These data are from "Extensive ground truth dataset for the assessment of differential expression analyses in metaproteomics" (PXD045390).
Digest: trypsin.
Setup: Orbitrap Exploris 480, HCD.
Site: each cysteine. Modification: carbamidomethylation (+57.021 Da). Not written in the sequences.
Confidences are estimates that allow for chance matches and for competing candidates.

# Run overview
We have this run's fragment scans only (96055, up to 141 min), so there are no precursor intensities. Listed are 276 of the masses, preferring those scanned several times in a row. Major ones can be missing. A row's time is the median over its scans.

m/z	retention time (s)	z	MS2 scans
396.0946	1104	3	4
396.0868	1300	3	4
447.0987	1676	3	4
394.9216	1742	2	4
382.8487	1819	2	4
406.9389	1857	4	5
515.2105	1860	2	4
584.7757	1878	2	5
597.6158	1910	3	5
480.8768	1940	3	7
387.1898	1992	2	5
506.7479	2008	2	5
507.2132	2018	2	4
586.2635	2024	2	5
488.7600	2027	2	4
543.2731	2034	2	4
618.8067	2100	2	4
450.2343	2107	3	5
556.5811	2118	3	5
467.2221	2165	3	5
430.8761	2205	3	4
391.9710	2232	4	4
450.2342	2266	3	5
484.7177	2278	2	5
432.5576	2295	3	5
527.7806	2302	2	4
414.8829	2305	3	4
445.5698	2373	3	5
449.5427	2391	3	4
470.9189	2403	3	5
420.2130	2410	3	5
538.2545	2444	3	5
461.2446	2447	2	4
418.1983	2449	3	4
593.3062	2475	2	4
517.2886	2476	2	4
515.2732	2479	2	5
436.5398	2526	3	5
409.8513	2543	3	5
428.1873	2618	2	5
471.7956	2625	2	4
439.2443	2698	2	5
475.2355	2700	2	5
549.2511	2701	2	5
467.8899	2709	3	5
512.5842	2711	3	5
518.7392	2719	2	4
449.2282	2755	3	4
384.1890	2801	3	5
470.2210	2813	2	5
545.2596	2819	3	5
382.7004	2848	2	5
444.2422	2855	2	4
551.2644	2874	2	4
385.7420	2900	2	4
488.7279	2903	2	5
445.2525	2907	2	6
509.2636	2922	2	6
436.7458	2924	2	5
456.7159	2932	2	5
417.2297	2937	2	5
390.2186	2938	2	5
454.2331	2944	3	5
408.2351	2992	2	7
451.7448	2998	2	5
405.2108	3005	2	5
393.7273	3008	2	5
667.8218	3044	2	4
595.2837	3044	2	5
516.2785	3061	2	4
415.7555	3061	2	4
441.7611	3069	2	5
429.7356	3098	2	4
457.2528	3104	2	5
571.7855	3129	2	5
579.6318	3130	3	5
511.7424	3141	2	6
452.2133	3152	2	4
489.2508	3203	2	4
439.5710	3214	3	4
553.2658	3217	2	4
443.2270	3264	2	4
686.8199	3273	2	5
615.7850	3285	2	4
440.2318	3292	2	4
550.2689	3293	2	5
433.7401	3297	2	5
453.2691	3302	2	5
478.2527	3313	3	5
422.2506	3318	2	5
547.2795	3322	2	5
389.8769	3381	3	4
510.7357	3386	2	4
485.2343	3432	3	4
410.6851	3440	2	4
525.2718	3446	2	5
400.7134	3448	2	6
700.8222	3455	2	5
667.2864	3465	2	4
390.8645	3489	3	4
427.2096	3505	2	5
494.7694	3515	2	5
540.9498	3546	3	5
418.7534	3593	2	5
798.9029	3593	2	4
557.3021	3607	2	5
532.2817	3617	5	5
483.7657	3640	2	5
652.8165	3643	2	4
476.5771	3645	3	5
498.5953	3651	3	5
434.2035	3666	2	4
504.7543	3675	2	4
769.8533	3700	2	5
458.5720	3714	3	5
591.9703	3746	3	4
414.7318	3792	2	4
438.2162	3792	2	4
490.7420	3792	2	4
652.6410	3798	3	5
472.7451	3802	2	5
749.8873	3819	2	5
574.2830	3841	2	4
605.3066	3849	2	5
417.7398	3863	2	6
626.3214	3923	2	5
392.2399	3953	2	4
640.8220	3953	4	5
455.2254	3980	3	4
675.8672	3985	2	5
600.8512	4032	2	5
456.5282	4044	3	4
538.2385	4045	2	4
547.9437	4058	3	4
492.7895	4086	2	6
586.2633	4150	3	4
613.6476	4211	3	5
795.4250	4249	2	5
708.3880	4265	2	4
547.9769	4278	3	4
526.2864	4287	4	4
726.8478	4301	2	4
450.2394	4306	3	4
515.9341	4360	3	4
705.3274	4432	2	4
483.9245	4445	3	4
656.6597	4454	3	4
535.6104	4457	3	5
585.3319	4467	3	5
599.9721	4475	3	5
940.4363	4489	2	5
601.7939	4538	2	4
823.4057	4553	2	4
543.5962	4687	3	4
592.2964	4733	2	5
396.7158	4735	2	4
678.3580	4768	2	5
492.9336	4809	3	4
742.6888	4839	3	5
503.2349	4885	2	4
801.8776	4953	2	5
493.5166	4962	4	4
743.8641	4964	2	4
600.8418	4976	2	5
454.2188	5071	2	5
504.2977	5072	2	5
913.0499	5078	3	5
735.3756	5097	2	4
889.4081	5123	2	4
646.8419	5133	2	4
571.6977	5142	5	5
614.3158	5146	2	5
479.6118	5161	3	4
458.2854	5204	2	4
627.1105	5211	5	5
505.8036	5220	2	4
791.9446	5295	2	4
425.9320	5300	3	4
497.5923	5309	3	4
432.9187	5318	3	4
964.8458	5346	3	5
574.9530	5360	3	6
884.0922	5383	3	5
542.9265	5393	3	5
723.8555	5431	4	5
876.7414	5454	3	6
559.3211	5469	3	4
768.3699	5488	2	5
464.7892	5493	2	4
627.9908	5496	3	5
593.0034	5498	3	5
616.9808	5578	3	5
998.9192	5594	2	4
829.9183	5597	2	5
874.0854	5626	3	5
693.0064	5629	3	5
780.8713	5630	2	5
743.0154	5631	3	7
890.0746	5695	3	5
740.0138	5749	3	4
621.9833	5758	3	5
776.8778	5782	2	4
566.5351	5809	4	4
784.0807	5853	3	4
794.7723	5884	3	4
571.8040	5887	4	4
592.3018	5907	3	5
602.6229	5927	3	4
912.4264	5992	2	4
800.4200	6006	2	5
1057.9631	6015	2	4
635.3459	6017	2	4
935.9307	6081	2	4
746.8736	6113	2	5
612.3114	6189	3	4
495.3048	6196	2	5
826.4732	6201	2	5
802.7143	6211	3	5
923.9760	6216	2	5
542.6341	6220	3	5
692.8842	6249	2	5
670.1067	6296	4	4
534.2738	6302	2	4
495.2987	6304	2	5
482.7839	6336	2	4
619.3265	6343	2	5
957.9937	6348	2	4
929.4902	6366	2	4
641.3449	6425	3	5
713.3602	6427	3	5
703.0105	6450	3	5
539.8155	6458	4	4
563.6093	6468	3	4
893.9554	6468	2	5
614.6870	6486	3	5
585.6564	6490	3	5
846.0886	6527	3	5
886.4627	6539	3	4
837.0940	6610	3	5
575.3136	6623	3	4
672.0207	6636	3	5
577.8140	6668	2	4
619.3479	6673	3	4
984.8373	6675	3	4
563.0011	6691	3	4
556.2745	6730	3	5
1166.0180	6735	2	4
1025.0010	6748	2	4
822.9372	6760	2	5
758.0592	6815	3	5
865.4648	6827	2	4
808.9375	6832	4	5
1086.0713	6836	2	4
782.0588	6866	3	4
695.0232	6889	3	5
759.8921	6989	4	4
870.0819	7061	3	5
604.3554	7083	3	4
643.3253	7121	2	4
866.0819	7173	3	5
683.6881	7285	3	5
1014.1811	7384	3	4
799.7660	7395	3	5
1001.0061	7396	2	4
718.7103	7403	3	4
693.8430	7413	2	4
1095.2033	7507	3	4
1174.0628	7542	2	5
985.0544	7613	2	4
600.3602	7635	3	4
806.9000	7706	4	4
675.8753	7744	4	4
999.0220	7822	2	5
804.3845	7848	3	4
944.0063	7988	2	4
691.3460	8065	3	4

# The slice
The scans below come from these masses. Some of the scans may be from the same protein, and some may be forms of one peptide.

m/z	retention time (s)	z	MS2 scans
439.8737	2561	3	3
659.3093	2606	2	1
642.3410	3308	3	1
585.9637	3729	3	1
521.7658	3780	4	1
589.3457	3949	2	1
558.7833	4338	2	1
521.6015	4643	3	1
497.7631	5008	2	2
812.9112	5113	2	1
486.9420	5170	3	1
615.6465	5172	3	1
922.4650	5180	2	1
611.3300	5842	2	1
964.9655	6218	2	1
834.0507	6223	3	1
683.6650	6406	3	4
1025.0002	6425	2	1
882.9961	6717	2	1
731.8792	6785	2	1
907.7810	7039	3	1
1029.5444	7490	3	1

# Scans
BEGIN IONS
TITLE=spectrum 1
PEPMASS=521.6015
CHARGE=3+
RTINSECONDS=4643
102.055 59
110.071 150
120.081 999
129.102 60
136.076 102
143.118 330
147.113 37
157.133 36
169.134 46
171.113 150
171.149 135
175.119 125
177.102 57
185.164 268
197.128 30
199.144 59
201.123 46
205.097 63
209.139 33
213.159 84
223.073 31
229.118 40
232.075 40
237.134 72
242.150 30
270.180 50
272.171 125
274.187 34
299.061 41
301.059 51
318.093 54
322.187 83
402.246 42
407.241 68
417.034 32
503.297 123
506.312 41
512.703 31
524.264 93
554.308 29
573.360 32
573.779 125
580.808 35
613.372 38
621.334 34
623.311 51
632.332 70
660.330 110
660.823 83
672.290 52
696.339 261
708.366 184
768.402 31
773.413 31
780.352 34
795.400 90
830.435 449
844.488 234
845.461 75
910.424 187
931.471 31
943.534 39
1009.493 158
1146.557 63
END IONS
Matches:
1) FGLVHVDYETQVR (prob. 0.99)
Marked peaks:
- 102.055: imm(E)
- 110.071: imm(H)
- 120.081: imm(F)
- 136.076: imm(Y)
- 143.118: internal-GL-CO
- 171.113: internal-GL
- 175.119: y1
- 177.102: a2
- 205.097: b2
- 209.139: internal-VH-CO
- 237.134: internal-VH
- 274.187: y2
- 402.246: y3
- 407.241: internal-GLVH
- 503.297: y4
- 554.308: b5
- 573.779: y9(2+)
- 623.311: y10(2+)
- 632.332: y5
- 708.366: y12(2+)
- 768.402: b7
- 795.400: y6
- 910.424: y7
- 931.471: b8
- 1009.493: y8
- 1146.557: y9
Another precursor seems to contribute: VIGLADDIAR [z=2] - b2 213.159, b3 270.180, y6 660.330, y7 773.413, y8 830.435

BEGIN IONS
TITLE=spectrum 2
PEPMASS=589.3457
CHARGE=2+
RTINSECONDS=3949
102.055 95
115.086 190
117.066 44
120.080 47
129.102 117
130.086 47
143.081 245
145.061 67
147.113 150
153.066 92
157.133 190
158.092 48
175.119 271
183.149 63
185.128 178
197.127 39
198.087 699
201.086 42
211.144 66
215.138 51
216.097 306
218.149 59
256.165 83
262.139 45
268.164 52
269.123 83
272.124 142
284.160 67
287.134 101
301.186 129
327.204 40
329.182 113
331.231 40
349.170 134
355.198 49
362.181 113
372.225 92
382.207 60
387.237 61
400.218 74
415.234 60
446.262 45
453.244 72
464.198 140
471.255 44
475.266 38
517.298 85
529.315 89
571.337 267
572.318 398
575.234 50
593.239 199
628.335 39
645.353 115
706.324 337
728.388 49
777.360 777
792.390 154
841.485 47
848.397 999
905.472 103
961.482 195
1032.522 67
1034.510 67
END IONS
Matches: none found

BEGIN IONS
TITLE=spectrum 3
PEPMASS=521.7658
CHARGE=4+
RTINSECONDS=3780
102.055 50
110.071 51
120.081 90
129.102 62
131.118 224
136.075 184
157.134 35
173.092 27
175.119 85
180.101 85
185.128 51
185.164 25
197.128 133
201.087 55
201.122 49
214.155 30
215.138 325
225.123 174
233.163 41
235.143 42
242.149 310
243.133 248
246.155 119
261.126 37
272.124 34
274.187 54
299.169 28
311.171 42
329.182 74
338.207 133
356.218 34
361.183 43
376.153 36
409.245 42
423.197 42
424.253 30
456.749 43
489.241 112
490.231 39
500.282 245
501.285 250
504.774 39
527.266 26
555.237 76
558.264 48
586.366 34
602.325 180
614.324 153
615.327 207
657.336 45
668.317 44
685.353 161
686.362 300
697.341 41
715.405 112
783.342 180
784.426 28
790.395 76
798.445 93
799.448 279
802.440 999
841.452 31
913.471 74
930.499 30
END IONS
Matches:
1) ELVYGEDHAERAEPLTVR (prob. 0.50)
Marked peaks:
- 102.055: a1
- 110.071: imm(H)
- 136.075: imm(Y)
- 175.119: y1
- 215.138: a2
- 225.123: b2-H2O
- 243.133: b2
- 274.187: y2
- 527.266: y14(3+)
- 790.395: y14(2+)
Another precursor seems to contribute: LQSLLQDAR [z=2] - b2 242.149, y2 246.155, b3 329.182, y3 361.183, y4 489.241, y5 602.325, y6 715.405, y7 802.440, y8 930.499

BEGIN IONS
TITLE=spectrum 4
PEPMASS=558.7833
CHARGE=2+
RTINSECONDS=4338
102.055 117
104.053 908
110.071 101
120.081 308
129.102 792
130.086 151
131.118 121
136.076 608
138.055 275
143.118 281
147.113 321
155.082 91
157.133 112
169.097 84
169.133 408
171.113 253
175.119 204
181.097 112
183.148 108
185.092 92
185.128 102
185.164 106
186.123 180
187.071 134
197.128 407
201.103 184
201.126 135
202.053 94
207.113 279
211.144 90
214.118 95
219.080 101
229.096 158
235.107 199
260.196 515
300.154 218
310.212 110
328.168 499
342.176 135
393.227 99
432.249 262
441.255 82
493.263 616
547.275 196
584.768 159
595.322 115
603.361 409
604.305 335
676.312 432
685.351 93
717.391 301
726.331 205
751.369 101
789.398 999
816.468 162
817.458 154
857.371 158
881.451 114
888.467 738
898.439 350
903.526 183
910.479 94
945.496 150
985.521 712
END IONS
Matches:
1) MPVIEDGDLK (prob. 0.99)
Marked peaks:
- 102.055: imm(E)
- 104.053: imm(M)
- 129.102: y1-H2O
- 130.086: y1-NH3
- 147.113: y1
- 169.133: internal-PV-CO
- 197.128: internal-PV
- 201.103: a2
- 260.196: y2
- 310.212: internal-PVI
- 328.168: b3
- 432.249: y4
- 441.255: b4
- 493.263: y9(2+)
- 547.275: y5
- 676.312: y6
- 789.398: y7
- 857.371: b8
- 888.467: y8
- 985.521: y9
Another precursor seems to contribute: AVEVIGDISGR [z=2] - b2 171.113, y1 175.119, b3 300.154, y6 604.305, y7 717.391, y9 945.496

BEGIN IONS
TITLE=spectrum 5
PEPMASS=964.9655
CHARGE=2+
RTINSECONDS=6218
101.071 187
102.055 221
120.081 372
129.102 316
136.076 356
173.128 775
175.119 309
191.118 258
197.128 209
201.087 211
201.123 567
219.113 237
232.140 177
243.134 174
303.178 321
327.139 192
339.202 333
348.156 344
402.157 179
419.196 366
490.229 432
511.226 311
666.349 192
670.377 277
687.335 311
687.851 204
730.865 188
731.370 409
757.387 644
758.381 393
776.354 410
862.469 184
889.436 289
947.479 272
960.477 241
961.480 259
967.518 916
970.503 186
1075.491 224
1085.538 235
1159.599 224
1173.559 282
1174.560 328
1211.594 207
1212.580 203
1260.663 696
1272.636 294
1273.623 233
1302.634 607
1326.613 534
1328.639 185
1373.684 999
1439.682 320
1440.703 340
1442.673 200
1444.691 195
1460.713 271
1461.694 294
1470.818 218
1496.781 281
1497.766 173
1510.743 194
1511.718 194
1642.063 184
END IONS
Matches:
1) AFEAAIDDEPLPEIDQR (prob. 0.99)
Marked peaks:
- 101.071: imm(Q)
- 102.055: imm(E)
- 120.081: imm(F)
- 175.119: y1
- 191.118: a2
- 219.113: b2
- 303.178: y2
- 348.156: b3
- 419.196: b4
- 490.229: b5
- 757.387: y6
- 967.518: y8
- 1211.594: y10
- 1326.613: y11
- 1439.682: y12
- 1510.743: y13
- 1511.718: b14

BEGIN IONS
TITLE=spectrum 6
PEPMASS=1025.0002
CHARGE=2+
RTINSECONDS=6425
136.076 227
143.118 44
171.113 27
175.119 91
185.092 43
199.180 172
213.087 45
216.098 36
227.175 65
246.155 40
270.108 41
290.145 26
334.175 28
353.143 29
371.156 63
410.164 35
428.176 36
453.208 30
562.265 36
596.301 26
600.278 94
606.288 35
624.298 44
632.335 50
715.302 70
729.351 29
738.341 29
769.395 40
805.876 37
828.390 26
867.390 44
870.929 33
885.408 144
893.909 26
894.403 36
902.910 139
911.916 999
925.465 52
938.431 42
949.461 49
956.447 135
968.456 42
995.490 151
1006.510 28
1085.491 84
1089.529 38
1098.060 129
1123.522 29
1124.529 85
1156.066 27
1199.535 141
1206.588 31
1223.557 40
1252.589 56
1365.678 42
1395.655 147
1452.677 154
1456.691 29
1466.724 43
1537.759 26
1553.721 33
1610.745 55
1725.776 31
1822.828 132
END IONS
Matches:
1) IIPDGTGPVNEAGLDFYDR (prob. 0.99)
Marked peaks:
- 136.076: imm(Y)
- 175.119: y1
- 185.092: internal-PD-CO
- 199.180: a2
- 213.087: internal-PD
- 216.098: internal-GTG
- 227.175: b2
- 270.108: internal-PDG
- 290.145: y2
- 371.156: internal-PDGT
- 428.176: internal-PDGTG
- 453.208: y3
- 600.278: y4
- 715.302: y5
- 805.876: y15(2+)
- 828.390: y6
- 885.408: y7
- 902.910: y17-H2O(2+)
- 911.916: y17(2+)
- 938.431: y8-H2O
- 956.447: y8
- 968.456: y18(2+)
- 1085.491: y9
- 1199.535: y10
- 1395.655: y12
- 1452.677: y13
- 1553.721: y14
- 1610.745: y15
- 1725.776: y16
- 1822.828: y17
Another precursor seems to contribute: GIYPEGMHTTIANALNTDPSISATTATLQEPEHGLSEAR [z=4] - b2 171.113, y2 246.155, b3 334.175, y6 632.335, y7 769.395, y9 995.490, y10 1124.529, y11 1252.589, y12 1365.678, b14 1456.691, y13 1466.724, y14 1537.759

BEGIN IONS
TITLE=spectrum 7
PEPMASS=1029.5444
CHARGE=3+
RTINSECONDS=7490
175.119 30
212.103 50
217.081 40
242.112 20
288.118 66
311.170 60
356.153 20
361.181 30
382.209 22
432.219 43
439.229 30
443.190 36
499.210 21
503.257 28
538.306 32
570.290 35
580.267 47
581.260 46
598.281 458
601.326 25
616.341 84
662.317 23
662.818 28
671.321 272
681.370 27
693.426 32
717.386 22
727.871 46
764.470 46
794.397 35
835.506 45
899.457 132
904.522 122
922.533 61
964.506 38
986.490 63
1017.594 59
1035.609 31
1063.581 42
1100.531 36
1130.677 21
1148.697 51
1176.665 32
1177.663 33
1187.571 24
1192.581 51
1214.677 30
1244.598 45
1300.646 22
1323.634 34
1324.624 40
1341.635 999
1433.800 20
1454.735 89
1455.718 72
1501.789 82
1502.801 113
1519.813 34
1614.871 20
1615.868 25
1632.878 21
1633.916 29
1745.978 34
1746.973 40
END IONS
Matches:
1) SEAPNVPVGLVLNAASIIPGSNSPADLAAGER (prob. 0.99)
Marked peaks:
- 175.119: y1
- 212.103: internal-PN
- 217.081: b2
- 242.112: internal-PGS
- 288.118: b3
- 311.170: internal-PNV
- 356.153: internal-PGSN
- 361.181: y3
- 382.209: internal-APNV
- 432.219: y4
- 443.190: internal-PGSNS
- 499.210: b5
- 503.257: y5
- 570.290: a6
- 580.267: b6-H2O
- 581.260: b6-NH3
- 598.281: b6
- 616.341: y6
- 662.317: y14-H2O(2+)
- 662.818: y14-NH3(2+)
- 671.321: y14(2+)
- 727.871: y15(2+)
- 794.397: b8
- 899.457: y9
- 964.506: b10
- 986.490: y10
- 1063.581: b11
- 1100.531: y11
- 1176.665: b12
- 1177.663: b12 M+1
- 1187.571: y12
- 1244.598: y13
- 1323.634: y14-H2O
- 1324.624: y14-NH3
- 1341.635: y14
- 1454.735: y15
- 1501.789: b16-H2O
- 1502.801: b16-NH3
- 1519.813: b16
- 1614.871: b17-H2O
- 1615.868: b17-NH3
- 1632.878: b17
- 1745.978: b18
- 1746.973: b18 M+1

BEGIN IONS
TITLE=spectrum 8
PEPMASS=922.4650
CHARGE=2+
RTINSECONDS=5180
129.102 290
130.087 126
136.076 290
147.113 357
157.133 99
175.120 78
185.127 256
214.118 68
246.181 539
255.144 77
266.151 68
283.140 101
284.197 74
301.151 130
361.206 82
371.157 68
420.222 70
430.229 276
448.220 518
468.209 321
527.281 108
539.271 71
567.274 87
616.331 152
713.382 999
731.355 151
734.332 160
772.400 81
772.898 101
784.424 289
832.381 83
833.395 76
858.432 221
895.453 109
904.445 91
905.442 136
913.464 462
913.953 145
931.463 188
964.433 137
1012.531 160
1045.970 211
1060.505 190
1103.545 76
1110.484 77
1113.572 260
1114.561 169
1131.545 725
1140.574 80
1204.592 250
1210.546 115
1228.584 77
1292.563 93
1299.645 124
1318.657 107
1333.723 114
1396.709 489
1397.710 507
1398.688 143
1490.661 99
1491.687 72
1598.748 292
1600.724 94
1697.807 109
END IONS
Matches:
1) KGDFPWTVEAPPASDVK (prob. 0.99)
Marked peaks:
- 129.102: y1-H2O
- 130.087: y1-NH3
- 147.113: y1
- 246.181: y2
- 266.151: internal-APP
- 283.140: b3-H2O
- 301.151: b3
- 361.206: y3
- 371.157: internal-PASD
- 420.222: a4
- 430.229: y4-H2O
- 448.220: b4
- 468.209: internal-PPASD
- 567.274: internal-PPASDV
- 616.331: y6
- 713.382: y7
- 731.355: b6
- 772.400: y14(2+)
- 772.898: y14(2+) M+1
- 784.424: y8
- 858.432: y16(2+)
- 895.453: y9-H2O
- 913.464: y9
- 913.953: parent-NH3(2+)
- 931.463: b8
- 1012.531: y10
- 1060.505: b9
- 1103.545: a10
- 1113.572: y11
- 1131.545: b10
- 1228.584: b11
- 1299.645: y12
- 1396.709: b13
- 1397.710: b13 M+1
- 1598.748: b15
- 1697.807: b16

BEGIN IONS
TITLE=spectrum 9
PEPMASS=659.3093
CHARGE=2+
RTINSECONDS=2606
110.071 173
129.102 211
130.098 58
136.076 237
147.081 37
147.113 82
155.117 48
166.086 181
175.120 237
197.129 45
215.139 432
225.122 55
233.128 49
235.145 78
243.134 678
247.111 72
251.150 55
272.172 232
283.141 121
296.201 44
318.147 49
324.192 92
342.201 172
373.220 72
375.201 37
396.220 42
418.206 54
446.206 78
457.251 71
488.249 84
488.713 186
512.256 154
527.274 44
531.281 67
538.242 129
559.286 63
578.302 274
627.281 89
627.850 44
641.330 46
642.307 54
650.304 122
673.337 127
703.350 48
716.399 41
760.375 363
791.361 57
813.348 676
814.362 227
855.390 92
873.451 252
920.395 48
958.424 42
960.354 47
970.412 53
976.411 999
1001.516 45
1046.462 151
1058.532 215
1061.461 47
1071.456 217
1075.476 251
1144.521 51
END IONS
Matches:
1) ELVYGEDHAER (prob. 0.99)
Marked peaks:
- 110.071: imm(H)
- 136.076: imm(Y)
- 175.120: y1
- 215.139: a2
- 225.122: b2-H2O
- 243.134: b2
- 324.192: b3-H2O
- 342.201: b3
- 375.201: y3
- 488.713: y8(2+)
- 512.256: y4
- 538.242: y9(2+)
- 627.281: y5
- 650.304: parent-H2O(2+)
- 813.348: y7
- 976.411: y8
- 1075.476: y9

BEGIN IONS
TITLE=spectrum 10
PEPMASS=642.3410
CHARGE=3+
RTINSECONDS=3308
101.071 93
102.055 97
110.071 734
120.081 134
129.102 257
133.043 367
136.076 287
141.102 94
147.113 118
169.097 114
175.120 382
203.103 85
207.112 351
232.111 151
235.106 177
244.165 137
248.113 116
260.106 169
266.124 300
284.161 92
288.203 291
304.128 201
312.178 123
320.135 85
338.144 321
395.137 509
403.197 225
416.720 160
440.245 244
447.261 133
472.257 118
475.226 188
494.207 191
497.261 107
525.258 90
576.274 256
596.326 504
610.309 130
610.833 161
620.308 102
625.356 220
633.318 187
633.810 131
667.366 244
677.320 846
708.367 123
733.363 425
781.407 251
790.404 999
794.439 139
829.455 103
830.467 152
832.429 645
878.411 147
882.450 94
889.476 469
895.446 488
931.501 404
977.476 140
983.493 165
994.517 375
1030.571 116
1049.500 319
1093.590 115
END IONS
Matches:
1) AEHPALNVVVNNAGVQHR (prob. 0.99)
Marked peaks:
- 101.071: imm(Q)
- 102.055: imm(E)
- 110.071: imm(H)
- 175.120: y1
- 312.178: y2
- 320.135: b3-H2O
- 338.144: b3
- 416.720: b8(2+)
- 596.326: y5
- 667.366: y6
- 733.363: b7
- 781.407: y7
- 794.439: y15(2+)
- 832.429: b8
- 895.446: y8
- 931.501: b9
- 994.517: y9
- 1030.571: b10
- 1093.590: y10
Another precursor seems to contribute: AYCVITTGENR [z=2] - b2 235.106, b3 395.137, y4 475.226, b4 494.207, y5 576.274, y6 677.320, y7 790.404, y8 889.476, y9 1049.500

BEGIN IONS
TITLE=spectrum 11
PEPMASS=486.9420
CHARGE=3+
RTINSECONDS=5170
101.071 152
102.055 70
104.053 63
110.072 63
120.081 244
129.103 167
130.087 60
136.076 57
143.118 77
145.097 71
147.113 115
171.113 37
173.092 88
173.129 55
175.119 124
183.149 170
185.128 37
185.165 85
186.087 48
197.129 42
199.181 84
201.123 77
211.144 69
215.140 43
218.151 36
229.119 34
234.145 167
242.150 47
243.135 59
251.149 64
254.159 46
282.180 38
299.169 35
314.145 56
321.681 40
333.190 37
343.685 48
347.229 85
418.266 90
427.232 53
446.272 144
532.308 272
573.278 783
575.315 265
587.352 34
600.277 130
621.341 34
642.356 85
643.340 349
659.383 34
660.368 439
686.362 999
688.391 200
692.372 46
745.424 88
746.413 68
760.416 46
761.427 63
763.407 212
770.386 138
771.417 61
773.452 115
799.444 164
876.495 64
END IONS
Matches:
1) RPFGDLLQNALSK (prob. 0.99)
Marked peaks:
- 101.071: imm(Q)
- 120.081: imm(F)
- 129.103: y1-H2O
- 130.087: y1-NH3
- 147.113: y1
- 185.128: internal-AL
- 186.087: internal-NA
- 201.123: y4-NH3(2+)
- 229.119: internal-DL
- 234.145: y2
- 242.150: internal-LQ
- 254.159: b2
- 299.169: internal-NAL
- 314.145: internal-QNA
- 321.681: y6-H2O(2+)
- 343.685: b6(2+)
- 347.229: y3
- 418.266: y4
- 427.232: internal-LQNA
- 532.308: y5
- 573.278: b5
- 642.356: y6-H2O
- 643.340: y6-NH3
- 660.368: y6
- 686.362: b6
- 773.452: y7
- 799.444: b7

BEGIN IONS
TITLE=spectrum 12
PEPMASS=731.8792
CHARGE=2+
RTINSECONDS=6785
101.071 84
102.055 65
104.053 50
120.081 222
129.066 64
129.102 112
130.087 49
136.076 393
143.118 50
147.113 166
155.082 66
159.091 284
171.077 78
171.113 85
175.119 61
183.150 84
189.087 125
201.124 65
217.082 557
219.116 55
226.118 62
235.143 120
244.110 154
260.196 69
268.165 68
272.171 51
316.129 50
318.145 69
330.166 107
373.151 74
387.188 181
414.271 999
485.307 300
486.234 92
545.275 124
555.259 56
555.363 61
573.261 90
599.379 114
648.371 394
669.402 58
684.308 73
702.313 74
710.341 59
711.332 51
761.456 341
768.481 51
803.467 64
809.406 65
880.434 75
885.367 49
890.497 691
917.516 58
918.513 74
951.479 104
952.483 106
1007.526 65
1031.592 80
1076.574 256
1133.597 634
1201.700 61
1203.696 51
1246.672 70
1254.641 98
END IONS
Matches:
1) TDIGWEIYAPGLK (prob. 0.99)
Marked peaks:
- 102.055: imm(E)
- 129.102: y1-H2O
- 130.087: y1-NH3
- 136.076: imm(Y)
- 143.118: internal-IG-CO
- 147.113: y1
- 155.082: internal-PG
- 159.091: imm(W)
- 171.113: internal-IG
- 189.087: a2
- 217.082: b2
- 226.118: internal-APG
- 244.110: internal-GW
- 260.196: y2
- 268.165: internal-PGL
- 316.129: internal-WE
- 330.166: b3
- 373.151: internal-GWE
- 387.188: b4
- 414.271: y4
- 485.307: y5
- 486.234: internal-IGWE
- 545.275: a5
- 555.259: b5-H2O
- 573.261: b5
- 648.371: y6
- 702.313: b6
- 761.456: y7
- 890.497: y8
- 1076.574: y9
- 1133.597: y10
- 1246.672: y11

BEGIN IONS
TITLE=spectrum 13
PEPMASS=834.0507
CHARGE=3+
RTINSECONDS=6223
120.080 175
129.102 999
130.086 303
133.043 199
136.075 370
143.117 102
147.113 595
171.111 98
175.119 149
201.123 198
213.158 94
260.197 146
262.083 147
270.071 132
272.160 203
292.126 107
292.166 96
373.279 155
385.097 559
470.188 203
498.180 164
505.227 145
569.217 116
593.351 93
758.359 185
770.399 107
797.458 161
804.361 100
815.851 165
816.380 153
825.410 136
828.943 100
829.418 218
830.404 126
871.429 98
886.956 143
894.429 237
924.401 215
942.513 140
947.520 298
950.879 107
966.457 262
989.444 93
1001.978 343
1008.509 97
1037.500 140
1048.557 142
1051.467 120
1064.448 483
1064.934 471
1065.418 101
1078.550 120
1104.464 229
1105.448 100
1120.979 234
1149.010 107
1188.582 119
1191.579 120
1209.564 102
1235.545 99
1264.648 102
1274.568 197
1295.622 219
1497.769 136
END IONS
Matches:
1) DN(-nh3)GDIACDHYNRLEQDLDLIK (prob. 0.40)
Marked peaks:
- 129.102: y1-H2O
- 130.086: y1-NH3
- 133.043: imm(C(cam))
- 136.075: imm(Y)
- 147.113: y1
- 260.197: y2
- 270.071: b3
- 373.279: y3
- 385.097: b4
- 470.188: a5
- 498.180: b5
- 569.217: b6
- 828.943: y13(2+)
- 966.457: y15(2+)
- 1001.978: y16(2+)
- 1064.448: b18(2+)
- 1120.979: b19(2+)

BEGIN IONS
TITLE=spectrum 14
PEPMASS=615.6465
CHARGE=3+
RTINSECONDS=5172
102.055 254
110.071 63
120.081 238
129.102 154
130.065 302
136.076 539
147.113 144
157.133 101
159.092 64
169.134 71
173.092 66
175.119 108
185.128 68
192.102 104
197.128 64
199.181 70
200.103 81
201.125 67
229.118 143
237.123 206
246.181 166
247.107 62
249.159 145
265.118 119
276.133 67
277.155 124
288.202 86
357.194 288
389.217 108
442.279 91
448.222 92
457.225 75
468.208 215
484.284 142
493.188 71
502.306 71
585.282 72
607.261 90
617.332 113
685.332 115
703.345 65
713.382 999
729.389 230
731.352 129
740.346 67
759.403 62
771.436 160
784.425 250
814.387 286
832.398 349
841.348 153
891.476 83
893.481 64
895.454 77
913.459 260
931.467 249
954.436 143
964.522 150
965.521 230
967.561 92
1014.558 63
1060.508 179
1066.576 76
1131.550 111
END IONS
Matches:
1) KGDFPWTVEAPPASDVK with an M+1 precursor (prob. 0.99)
Marked peaks:
- 102.055: imm(E)
- 120.081: imm(F)
- 129.102: y1-H2O
- 147.113: y1
- 159.092: imm(W)
- 201.125: internal-TV
- 229.118: internal-VE
- 246.181: y2
- 357.194: y7(2+)
- 448.222: b4
- 468.208: internal-PPASD
- 713.382: y7
- 731.352: b6
- 784.425: y8
- 814.387: b7-H2O
- 832.398: b7
- 895.454: y9-H2O
- 913.459: y9
- 931.467: b8
- 1060.508: b9
- 1131.550: b10

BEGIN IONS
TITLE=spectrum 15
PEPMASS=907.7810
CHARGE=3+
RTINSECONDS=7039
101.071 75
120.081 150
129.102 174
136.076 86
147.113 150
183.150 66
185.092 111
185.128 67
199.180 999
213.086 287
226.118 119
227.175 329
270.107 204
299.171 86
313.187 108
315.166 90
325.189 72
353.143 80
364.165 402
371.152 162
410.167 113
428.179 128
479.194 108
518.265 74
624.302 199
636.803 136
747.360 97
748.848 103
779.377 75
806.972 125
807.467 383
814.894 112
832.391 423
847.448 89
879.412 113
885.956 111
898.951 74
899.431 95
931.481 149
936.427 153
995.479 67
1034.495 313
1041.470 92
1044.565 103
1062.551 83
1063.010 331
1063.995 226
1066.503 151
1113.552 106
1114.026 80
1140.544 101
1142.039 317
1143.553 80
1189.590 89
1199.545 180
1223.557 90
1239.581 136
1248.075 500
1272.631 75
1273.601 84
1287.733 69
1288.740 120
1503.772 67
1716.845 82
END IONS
Against scan 6, this peptide measures about 672.34 Da heavier. The peaks in common include that scan's b2. Moved by the same mass, divided by the ion's charge: that scan's y1 to 847.448 (y7 here), y15(2+) to 1142.039 (y21(2+) here), y17(2+) to 1248.075 (y23(2+) here).
Matches:
1) IIPDGTGPVNEAGLDFYDRLVDGCK (prob. 0.99)
Marked peaks:
- 120.081: imm(F)
- 129.102: y1-H2O
- 136.076: imm(Y)
- 147.113: y1
- 185.092: internal-PD-CO
- 199.180: a2
- 213.086: internal-PD
- 227.175: b2
- 270.107: internal-PDG
- 364.165: y3
- 428.179: internal-PDGTG
- 479.194: y4
- 636.803: y10(2+)
- 779.377: y13(2+)
- 814.894: y14(2+)
- 832.391: y23(3+)
- 847.448: y7
- 879.412: y15(2+)
- 936.427: y16(2+)
- 1034.495: y18(2+)
- 1063.010: y19(2+)
- 1113.552: b21-NH3(2+)
- 1142.039: y21(2+)
- 1199.545: y22(2+)
- 1239.581: y23-NH3(2+)
- 1248.075: y23(2+)

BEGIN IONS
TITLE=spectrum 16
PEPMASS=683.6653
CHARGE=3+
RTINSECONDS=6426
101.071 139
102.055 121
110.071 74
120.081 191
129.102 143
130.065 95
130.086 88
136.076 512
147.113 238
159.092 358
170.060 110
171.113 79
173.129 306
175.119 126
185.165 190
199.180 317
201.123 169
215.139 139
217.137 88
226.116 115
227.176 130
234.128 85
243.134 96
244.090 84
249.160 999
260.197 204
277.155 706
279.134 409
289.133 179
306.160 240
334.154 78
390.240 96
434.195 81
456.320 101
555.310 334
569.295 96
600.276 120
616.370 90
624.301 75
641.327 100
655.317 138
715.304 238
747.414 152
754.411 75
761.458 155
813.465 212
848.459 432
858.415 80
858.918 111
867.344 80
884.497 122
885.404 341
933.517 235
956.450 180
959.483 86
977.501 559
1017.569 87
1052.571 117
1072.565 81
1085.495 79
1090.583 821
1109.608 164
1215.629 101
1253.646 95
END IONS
Same neutral mass as scan 6, in a different charge state and at about the same time. The peaks in common include scan 6's b2, y1, y4, y5, y7, y8 and y9.
Matches:
1) IIPDGTGPVNEAGLDFYDR (prob. 0.90)
2) WFADNAEYGQLLHEDLK (prob. 0.05)
Different peptides fit this precursor.
Marked peaks (best match):
- 102.055: imm(E)
- 120.081: imm(F)
- 136.076: imm(Y)
- 175.119: y1
- 199.180: a2
- 227.176: b2
- 600.276: y4
- 715.304: y5
- 885.404: y7
- 956.450: y8
- 1085.495: y9
Another precursor seems to contribute: LYLETMEQVLK [z=2] - y1 147.113, y2 260.197, b2 277.155, b3 390.240, y5 616.370, y7 848.459, y8 977.501, y9 1090.583, y10 1253.646

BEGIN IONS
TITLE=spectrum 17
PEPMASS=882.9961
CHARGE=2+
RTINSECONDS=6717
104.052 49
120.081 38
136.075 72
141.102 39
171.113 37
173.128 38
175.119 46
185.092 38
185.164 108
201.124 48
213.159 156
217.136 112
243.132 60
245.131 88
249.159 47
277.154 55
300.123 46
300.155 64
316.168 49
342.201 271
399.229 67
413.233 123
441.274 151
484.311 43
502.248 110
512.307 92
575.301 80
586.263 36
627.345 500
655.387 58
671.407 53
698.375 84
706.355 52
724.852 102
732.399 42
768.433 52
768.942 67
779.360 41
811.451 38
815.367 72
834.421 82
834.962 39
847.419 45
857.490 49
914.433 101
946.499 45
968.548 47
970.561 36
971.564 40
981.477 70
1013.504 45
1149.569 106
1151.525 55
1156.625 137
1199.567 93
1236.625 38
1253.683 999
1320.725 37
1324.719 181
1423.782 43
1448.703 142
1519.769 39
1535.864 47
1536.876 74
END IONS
Matches:
1) VIEVAPPIVDTALGGGTR (prob. 0.99)
Marked peaks:
- 171.113: internal-VA
- 175.119: y1
- 185.164: a2
- 213.159: b2
- 243.132: internal-IE
- 300.155: internal-EVA
- 342.201: b3
- 441.274: b4
- 484.311: a5
- 512.307: b5
- 627.345: y13(2+)
- 732.399: y8
- 847.419: y9
- 946.499: y10
- 1156.625: y12
- 1253.683: y13
- 1324.719: y14
- 1423.782: y15
Another precursor seems to contribute: DHYGITQVVADPDSPAFQMAETVR [z=3] - b5 586.263, y6 706.355, b7 815.367, b8 914.433, y8 981.477, b9 1013.504, y10 1149.569, b11 1199.567

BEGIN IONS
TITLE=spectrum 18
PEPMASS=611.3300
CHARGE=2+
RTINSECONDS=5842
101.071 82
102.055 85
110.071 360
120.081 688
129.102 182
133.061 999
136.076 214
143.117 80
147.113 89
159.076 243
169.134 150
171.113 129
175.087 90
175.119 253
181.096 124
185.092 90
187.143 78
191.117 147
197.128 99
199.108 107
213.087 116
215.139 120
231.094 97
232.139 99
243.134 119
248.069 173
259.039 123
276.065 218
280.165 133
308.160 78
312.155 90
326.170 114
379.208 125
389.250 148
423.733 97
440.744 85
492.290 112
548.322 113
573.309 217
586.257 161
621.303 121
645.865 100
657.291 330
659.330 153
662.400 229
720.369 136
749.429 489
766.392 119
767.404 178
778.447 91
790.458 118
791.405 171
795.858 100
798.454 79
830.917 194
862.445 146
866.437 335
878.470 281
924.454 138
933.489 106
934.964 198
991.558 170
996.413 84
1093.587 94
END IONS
Matches:
1) ETLESGLLFGR (prob. 0.99)
Marked peaks:
- 102.055: a1
- 120.081: imm(F)
- 175.119: y1
- 213.087: b2-H2O
- 231.094: b2
- 232.139: y2
- 326.170: b3-H2O
- 379.208: y3
- 492.290: y4
- 662.400: y6
- 749.429: y7
- 878.470: y8
- 991.558: y9
Another precursor seems to contribute: QVSLAQASLAAAVQQM(ox)AK [z=3] - y1 147.113, y5 621.303, y6 720.369, y7 791.405, y8 862.445

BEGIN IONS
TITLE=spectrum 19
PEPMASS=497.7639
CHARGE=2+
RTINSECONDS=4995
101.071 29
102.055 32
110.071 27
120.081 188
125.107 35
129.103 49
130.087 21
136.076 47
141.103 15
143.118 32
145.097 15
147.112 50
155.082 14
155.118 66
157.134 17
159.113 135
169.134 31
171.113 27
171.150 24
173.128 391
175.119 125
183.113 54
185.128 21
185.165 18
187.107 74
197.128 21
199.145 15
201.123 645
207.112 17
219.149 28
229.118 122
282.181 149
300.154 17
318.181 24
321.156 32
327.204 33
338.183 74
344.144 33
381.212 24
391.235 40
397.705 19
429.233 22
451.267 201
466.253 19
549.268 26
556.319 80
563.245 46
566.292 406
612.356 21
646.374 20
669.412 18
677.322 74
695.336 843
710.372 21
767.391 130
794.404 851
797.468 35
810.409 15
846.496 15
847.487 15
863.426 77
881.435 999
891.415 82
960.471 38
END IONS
Matches:
1) LSVEDLYR (prob. 0.99)
Marked peaks:
- 102.055: imm(E)
- 136.076: imm(Y)
- 159.113: internal-SV-CO
- 173.128: a2
- 175.119: y1
- 183.113: b2-H2O
- 187.107: internal-SV
- 201.123: b2
- 229.118: internal-VE
- 282.181: b3-H2O
- 321.156: y2-NH3
- 338.183: y2
- 344.144: internal-VED
- 397.705: y6(2+)
- 429.233: b4
- 451.267: y3
- 549.268: y4-NH3
- 566.292: y4
- 677.322: y5-H2O
- 695.336: y5
- 794.404: y6
- 863.426: y7-H2O
- 881.435: y7

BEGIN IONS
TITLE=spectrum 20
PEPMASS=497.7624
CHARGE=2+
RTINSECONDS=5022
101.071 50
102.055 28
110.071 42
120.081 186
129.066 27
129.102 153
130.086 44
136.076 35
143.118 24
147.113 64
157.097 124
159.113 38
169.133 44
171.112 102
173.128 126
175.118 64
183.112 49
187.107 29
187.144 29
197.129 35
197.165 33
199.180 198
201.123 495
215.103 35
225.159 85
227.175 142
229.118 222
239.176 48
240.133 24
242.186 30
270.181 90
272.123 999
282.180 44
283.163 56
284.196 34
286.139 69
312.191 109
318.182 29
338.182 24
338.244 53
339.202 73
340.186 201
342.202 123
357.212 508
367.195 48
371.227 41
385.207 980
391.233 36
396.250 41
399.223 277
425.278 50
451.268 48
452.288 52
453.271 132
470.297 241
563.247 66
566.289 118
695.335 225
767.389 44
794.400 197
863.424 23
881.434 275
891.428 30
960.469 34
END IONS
Same precursor as scan 19 and at about the same time. Recurring here: that scan's b2, y1, y2, y3, y4, y5, y6 and y7.
Matches:
1) LSVEDLYR (prob. 0.99)
Marked peaks:
- 102.055: imm(E)
- 136.076: imm(Y)
- 173.128: a2
- 175.118: y1
- 183.112: b2-H2O
- 201.123: b2
- 282.180: b3-H2O
- 338.182: y2
- 451.268: y3
- 566.289: y4
- 695.335: y5
- 794.400: y6
- 863.424: y7-H2O
- 881.434: y7

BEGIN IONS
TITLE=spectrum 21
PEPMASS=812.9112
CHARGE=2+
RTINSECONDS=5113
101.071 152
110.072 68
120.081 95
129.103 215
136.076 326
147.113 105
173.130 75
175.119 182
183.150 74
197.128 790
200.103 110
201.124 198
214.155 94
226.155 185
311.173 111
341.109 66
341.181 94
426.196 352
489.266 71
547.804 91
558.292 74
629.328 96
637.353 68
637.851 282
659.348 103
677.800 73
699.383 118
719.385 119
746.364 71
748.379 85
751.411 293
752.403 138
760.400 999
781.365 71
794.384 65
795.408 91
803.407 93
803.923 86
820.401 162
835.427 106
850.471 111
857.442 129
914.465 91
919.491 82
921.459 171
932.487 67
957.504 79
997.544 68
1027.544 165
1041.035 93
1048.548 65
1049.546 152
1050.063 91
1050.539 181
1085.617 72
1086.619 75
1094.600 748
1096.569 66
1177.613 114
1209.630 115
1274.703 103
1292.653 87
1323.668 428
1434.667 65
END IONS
Matches:
1) GEYPKEFIEALGNR with an M+2 precursor (prob. 0.55)
Marked peaks:
- 120.081: imm(F)
- 136.076: imm(Y)
- 175.119: y1
- 426.196: b7(2+)
- 637.353: y11(2+)
- 637.851: y11(2+) M+1
- 659.348: y6
- 803.407: parent-NH3(2+)
- 919.491: y8
- 1048.548: y9
- 1049.546: y9 M+1

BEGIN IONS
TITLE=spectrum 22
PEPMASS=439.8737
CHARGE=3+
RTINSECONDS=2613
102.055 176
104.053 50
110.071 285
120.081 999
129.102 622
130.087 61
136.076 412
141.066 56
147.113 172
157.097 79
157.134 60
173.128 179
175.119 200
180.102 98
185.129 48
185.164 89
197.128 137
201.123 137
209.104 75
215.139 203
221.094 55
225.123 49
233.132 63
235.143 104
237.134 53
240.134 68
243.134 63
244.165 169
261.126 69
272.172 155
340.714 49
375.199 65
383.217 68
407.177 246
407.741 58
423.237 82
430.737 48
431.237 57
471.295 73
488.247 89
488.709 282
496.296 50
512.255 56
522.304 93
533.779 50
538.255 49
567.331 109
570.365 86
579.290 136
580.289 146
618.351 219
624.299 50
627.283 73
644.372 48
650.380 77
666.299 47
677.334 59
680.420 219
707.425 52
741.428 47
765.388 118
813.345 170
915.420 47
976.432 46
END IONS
Same neutral mass as scan 9, in a different charge state and at about the same time. Shared peaks include scan 9's b2, y1, y3, y4, y5, y7 and y8(2+).
Matches:
1) ELVYGEDHAER (prob. 0.99)
Marked peaks:
- 102.055: a1
- 110.071: imm(H)
- 136.076: imm(Y)
- 175.119: y1
- 215.139: a2
- 225.123: b2-H2O
- 243.134: b2
- 375.199: y3
- 407.177: y7(2+)
- 488.709: y8(2+)
- 512.255: y4
- 627.283: y5
- 813.345: y7

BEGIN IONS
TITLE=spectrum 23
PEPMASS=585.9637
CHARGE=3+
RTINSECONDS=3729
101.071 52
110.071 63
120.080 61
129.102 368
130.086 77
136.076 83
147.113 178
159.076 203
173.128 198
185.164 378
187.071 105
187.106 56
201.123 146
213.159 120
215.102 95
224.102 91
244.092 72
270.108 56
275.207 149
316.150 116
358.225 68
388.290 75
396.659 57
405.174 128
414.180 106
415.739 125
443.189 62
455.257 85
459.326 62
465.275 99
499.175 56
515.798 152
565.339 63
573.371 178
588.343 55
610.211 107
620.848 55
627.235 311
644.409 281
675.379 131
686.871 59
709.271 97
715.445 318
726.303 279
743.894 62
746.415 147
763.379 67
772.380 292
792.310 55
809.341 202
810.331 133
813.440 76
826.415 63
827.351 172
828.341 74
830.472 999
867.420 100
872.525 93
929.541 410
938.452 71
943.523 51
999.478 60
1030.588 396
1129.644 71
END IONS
Matches: no peptide assigned

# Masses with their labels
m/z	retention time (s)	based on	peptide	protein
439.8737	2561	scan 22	ELVYGEDHAER	bacA
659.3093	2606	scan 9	ELVYGEDHAER	bacA
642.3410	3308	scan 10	AEHPALNVVVNNAGVQHR	Short-chain dehydrogenase/reductase (Q1MGS1)
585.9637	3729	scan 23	unknown	-
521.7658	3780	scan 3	ELVYGEDHAERAEPLTVR (uncertain)	bacA, if the peptide is right
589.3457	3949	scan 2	unknown	-
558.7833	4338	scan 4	MPVIEDGDLK	abg
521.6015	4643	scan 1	FGLVHVDYETQVR	abg
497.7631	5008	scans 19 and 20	LSVEDLYR	abg
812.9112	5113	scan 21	GEYPKEFIEALGNR with an M+2 precursor (uncertain)	abg, if the peptide is right
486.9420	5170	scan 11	RPFGDLLQNALSK	bacA
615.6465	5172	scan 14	KGDFPWTVEAPPASDVK with an M+1 precursor	abg
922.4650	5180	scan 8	KGDFPWTVEAPPASDVK	abg
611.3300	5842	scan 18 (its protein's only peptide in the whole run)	ETLESGLLFGR	Glutathione-regulated cation-efflux system protein (Q1MKV9) (rests on one peptide)
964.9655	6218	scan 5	AFEAAIDDEPLPEIDQR	bacA
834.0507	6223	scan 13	DN(-nh3)GDIACDHYNRLEQDLDLIK (only a guess)	abg, if the peptide is right
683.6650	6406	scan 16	IIPDGTGPVNEAGLDFYDR	abg
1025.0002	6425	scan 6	IIPDGTGPVNEAGLDFYDR	abg
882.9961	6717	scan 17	VIEVAPPIVDTALGGGTR	Short-chain dehydrogenase/reductase (Q1MGS1)
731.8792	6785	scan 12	TDIGWEIYAPGLK	abg
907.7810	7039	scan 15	IIPDGTGPVNEAGLDFYDRLVDGCK	abg
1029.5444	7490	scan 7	SEAPNVPVGLVLNAASIIPGSNSPADLAAGER	abg

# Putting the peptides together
- Scans 1, 4, 6, 7, 8, 12, 14, 15, 16, 19 and 20: 8 peptides of Beta-glucosidase (abg, Q1MBM6, Rhizobium johnstonii). These scans cover residues 90-114, 215-246, 276-285, 311-348 and 421-433 of its 457 residues. Scans 13 and 21 may belong here too.
- Scans 5, 9, 11 and 22: 3 peptides of Transmembrane transporter required for bacteroid development (bacA, Q1MDD2, Rhizobium johnstonii). These scans cover residues 117-129, 286-296 and 392-408 of its 421 residues. Scan 3 may belong here too.
- Scans 10 and 17: 2 peptides of Short-chain dehydrogenase/reductase (RL2358, Q1MGS1, Rhizobium johnstonii). These scans cover residues 74-91 and 176-193 of its 246 residues.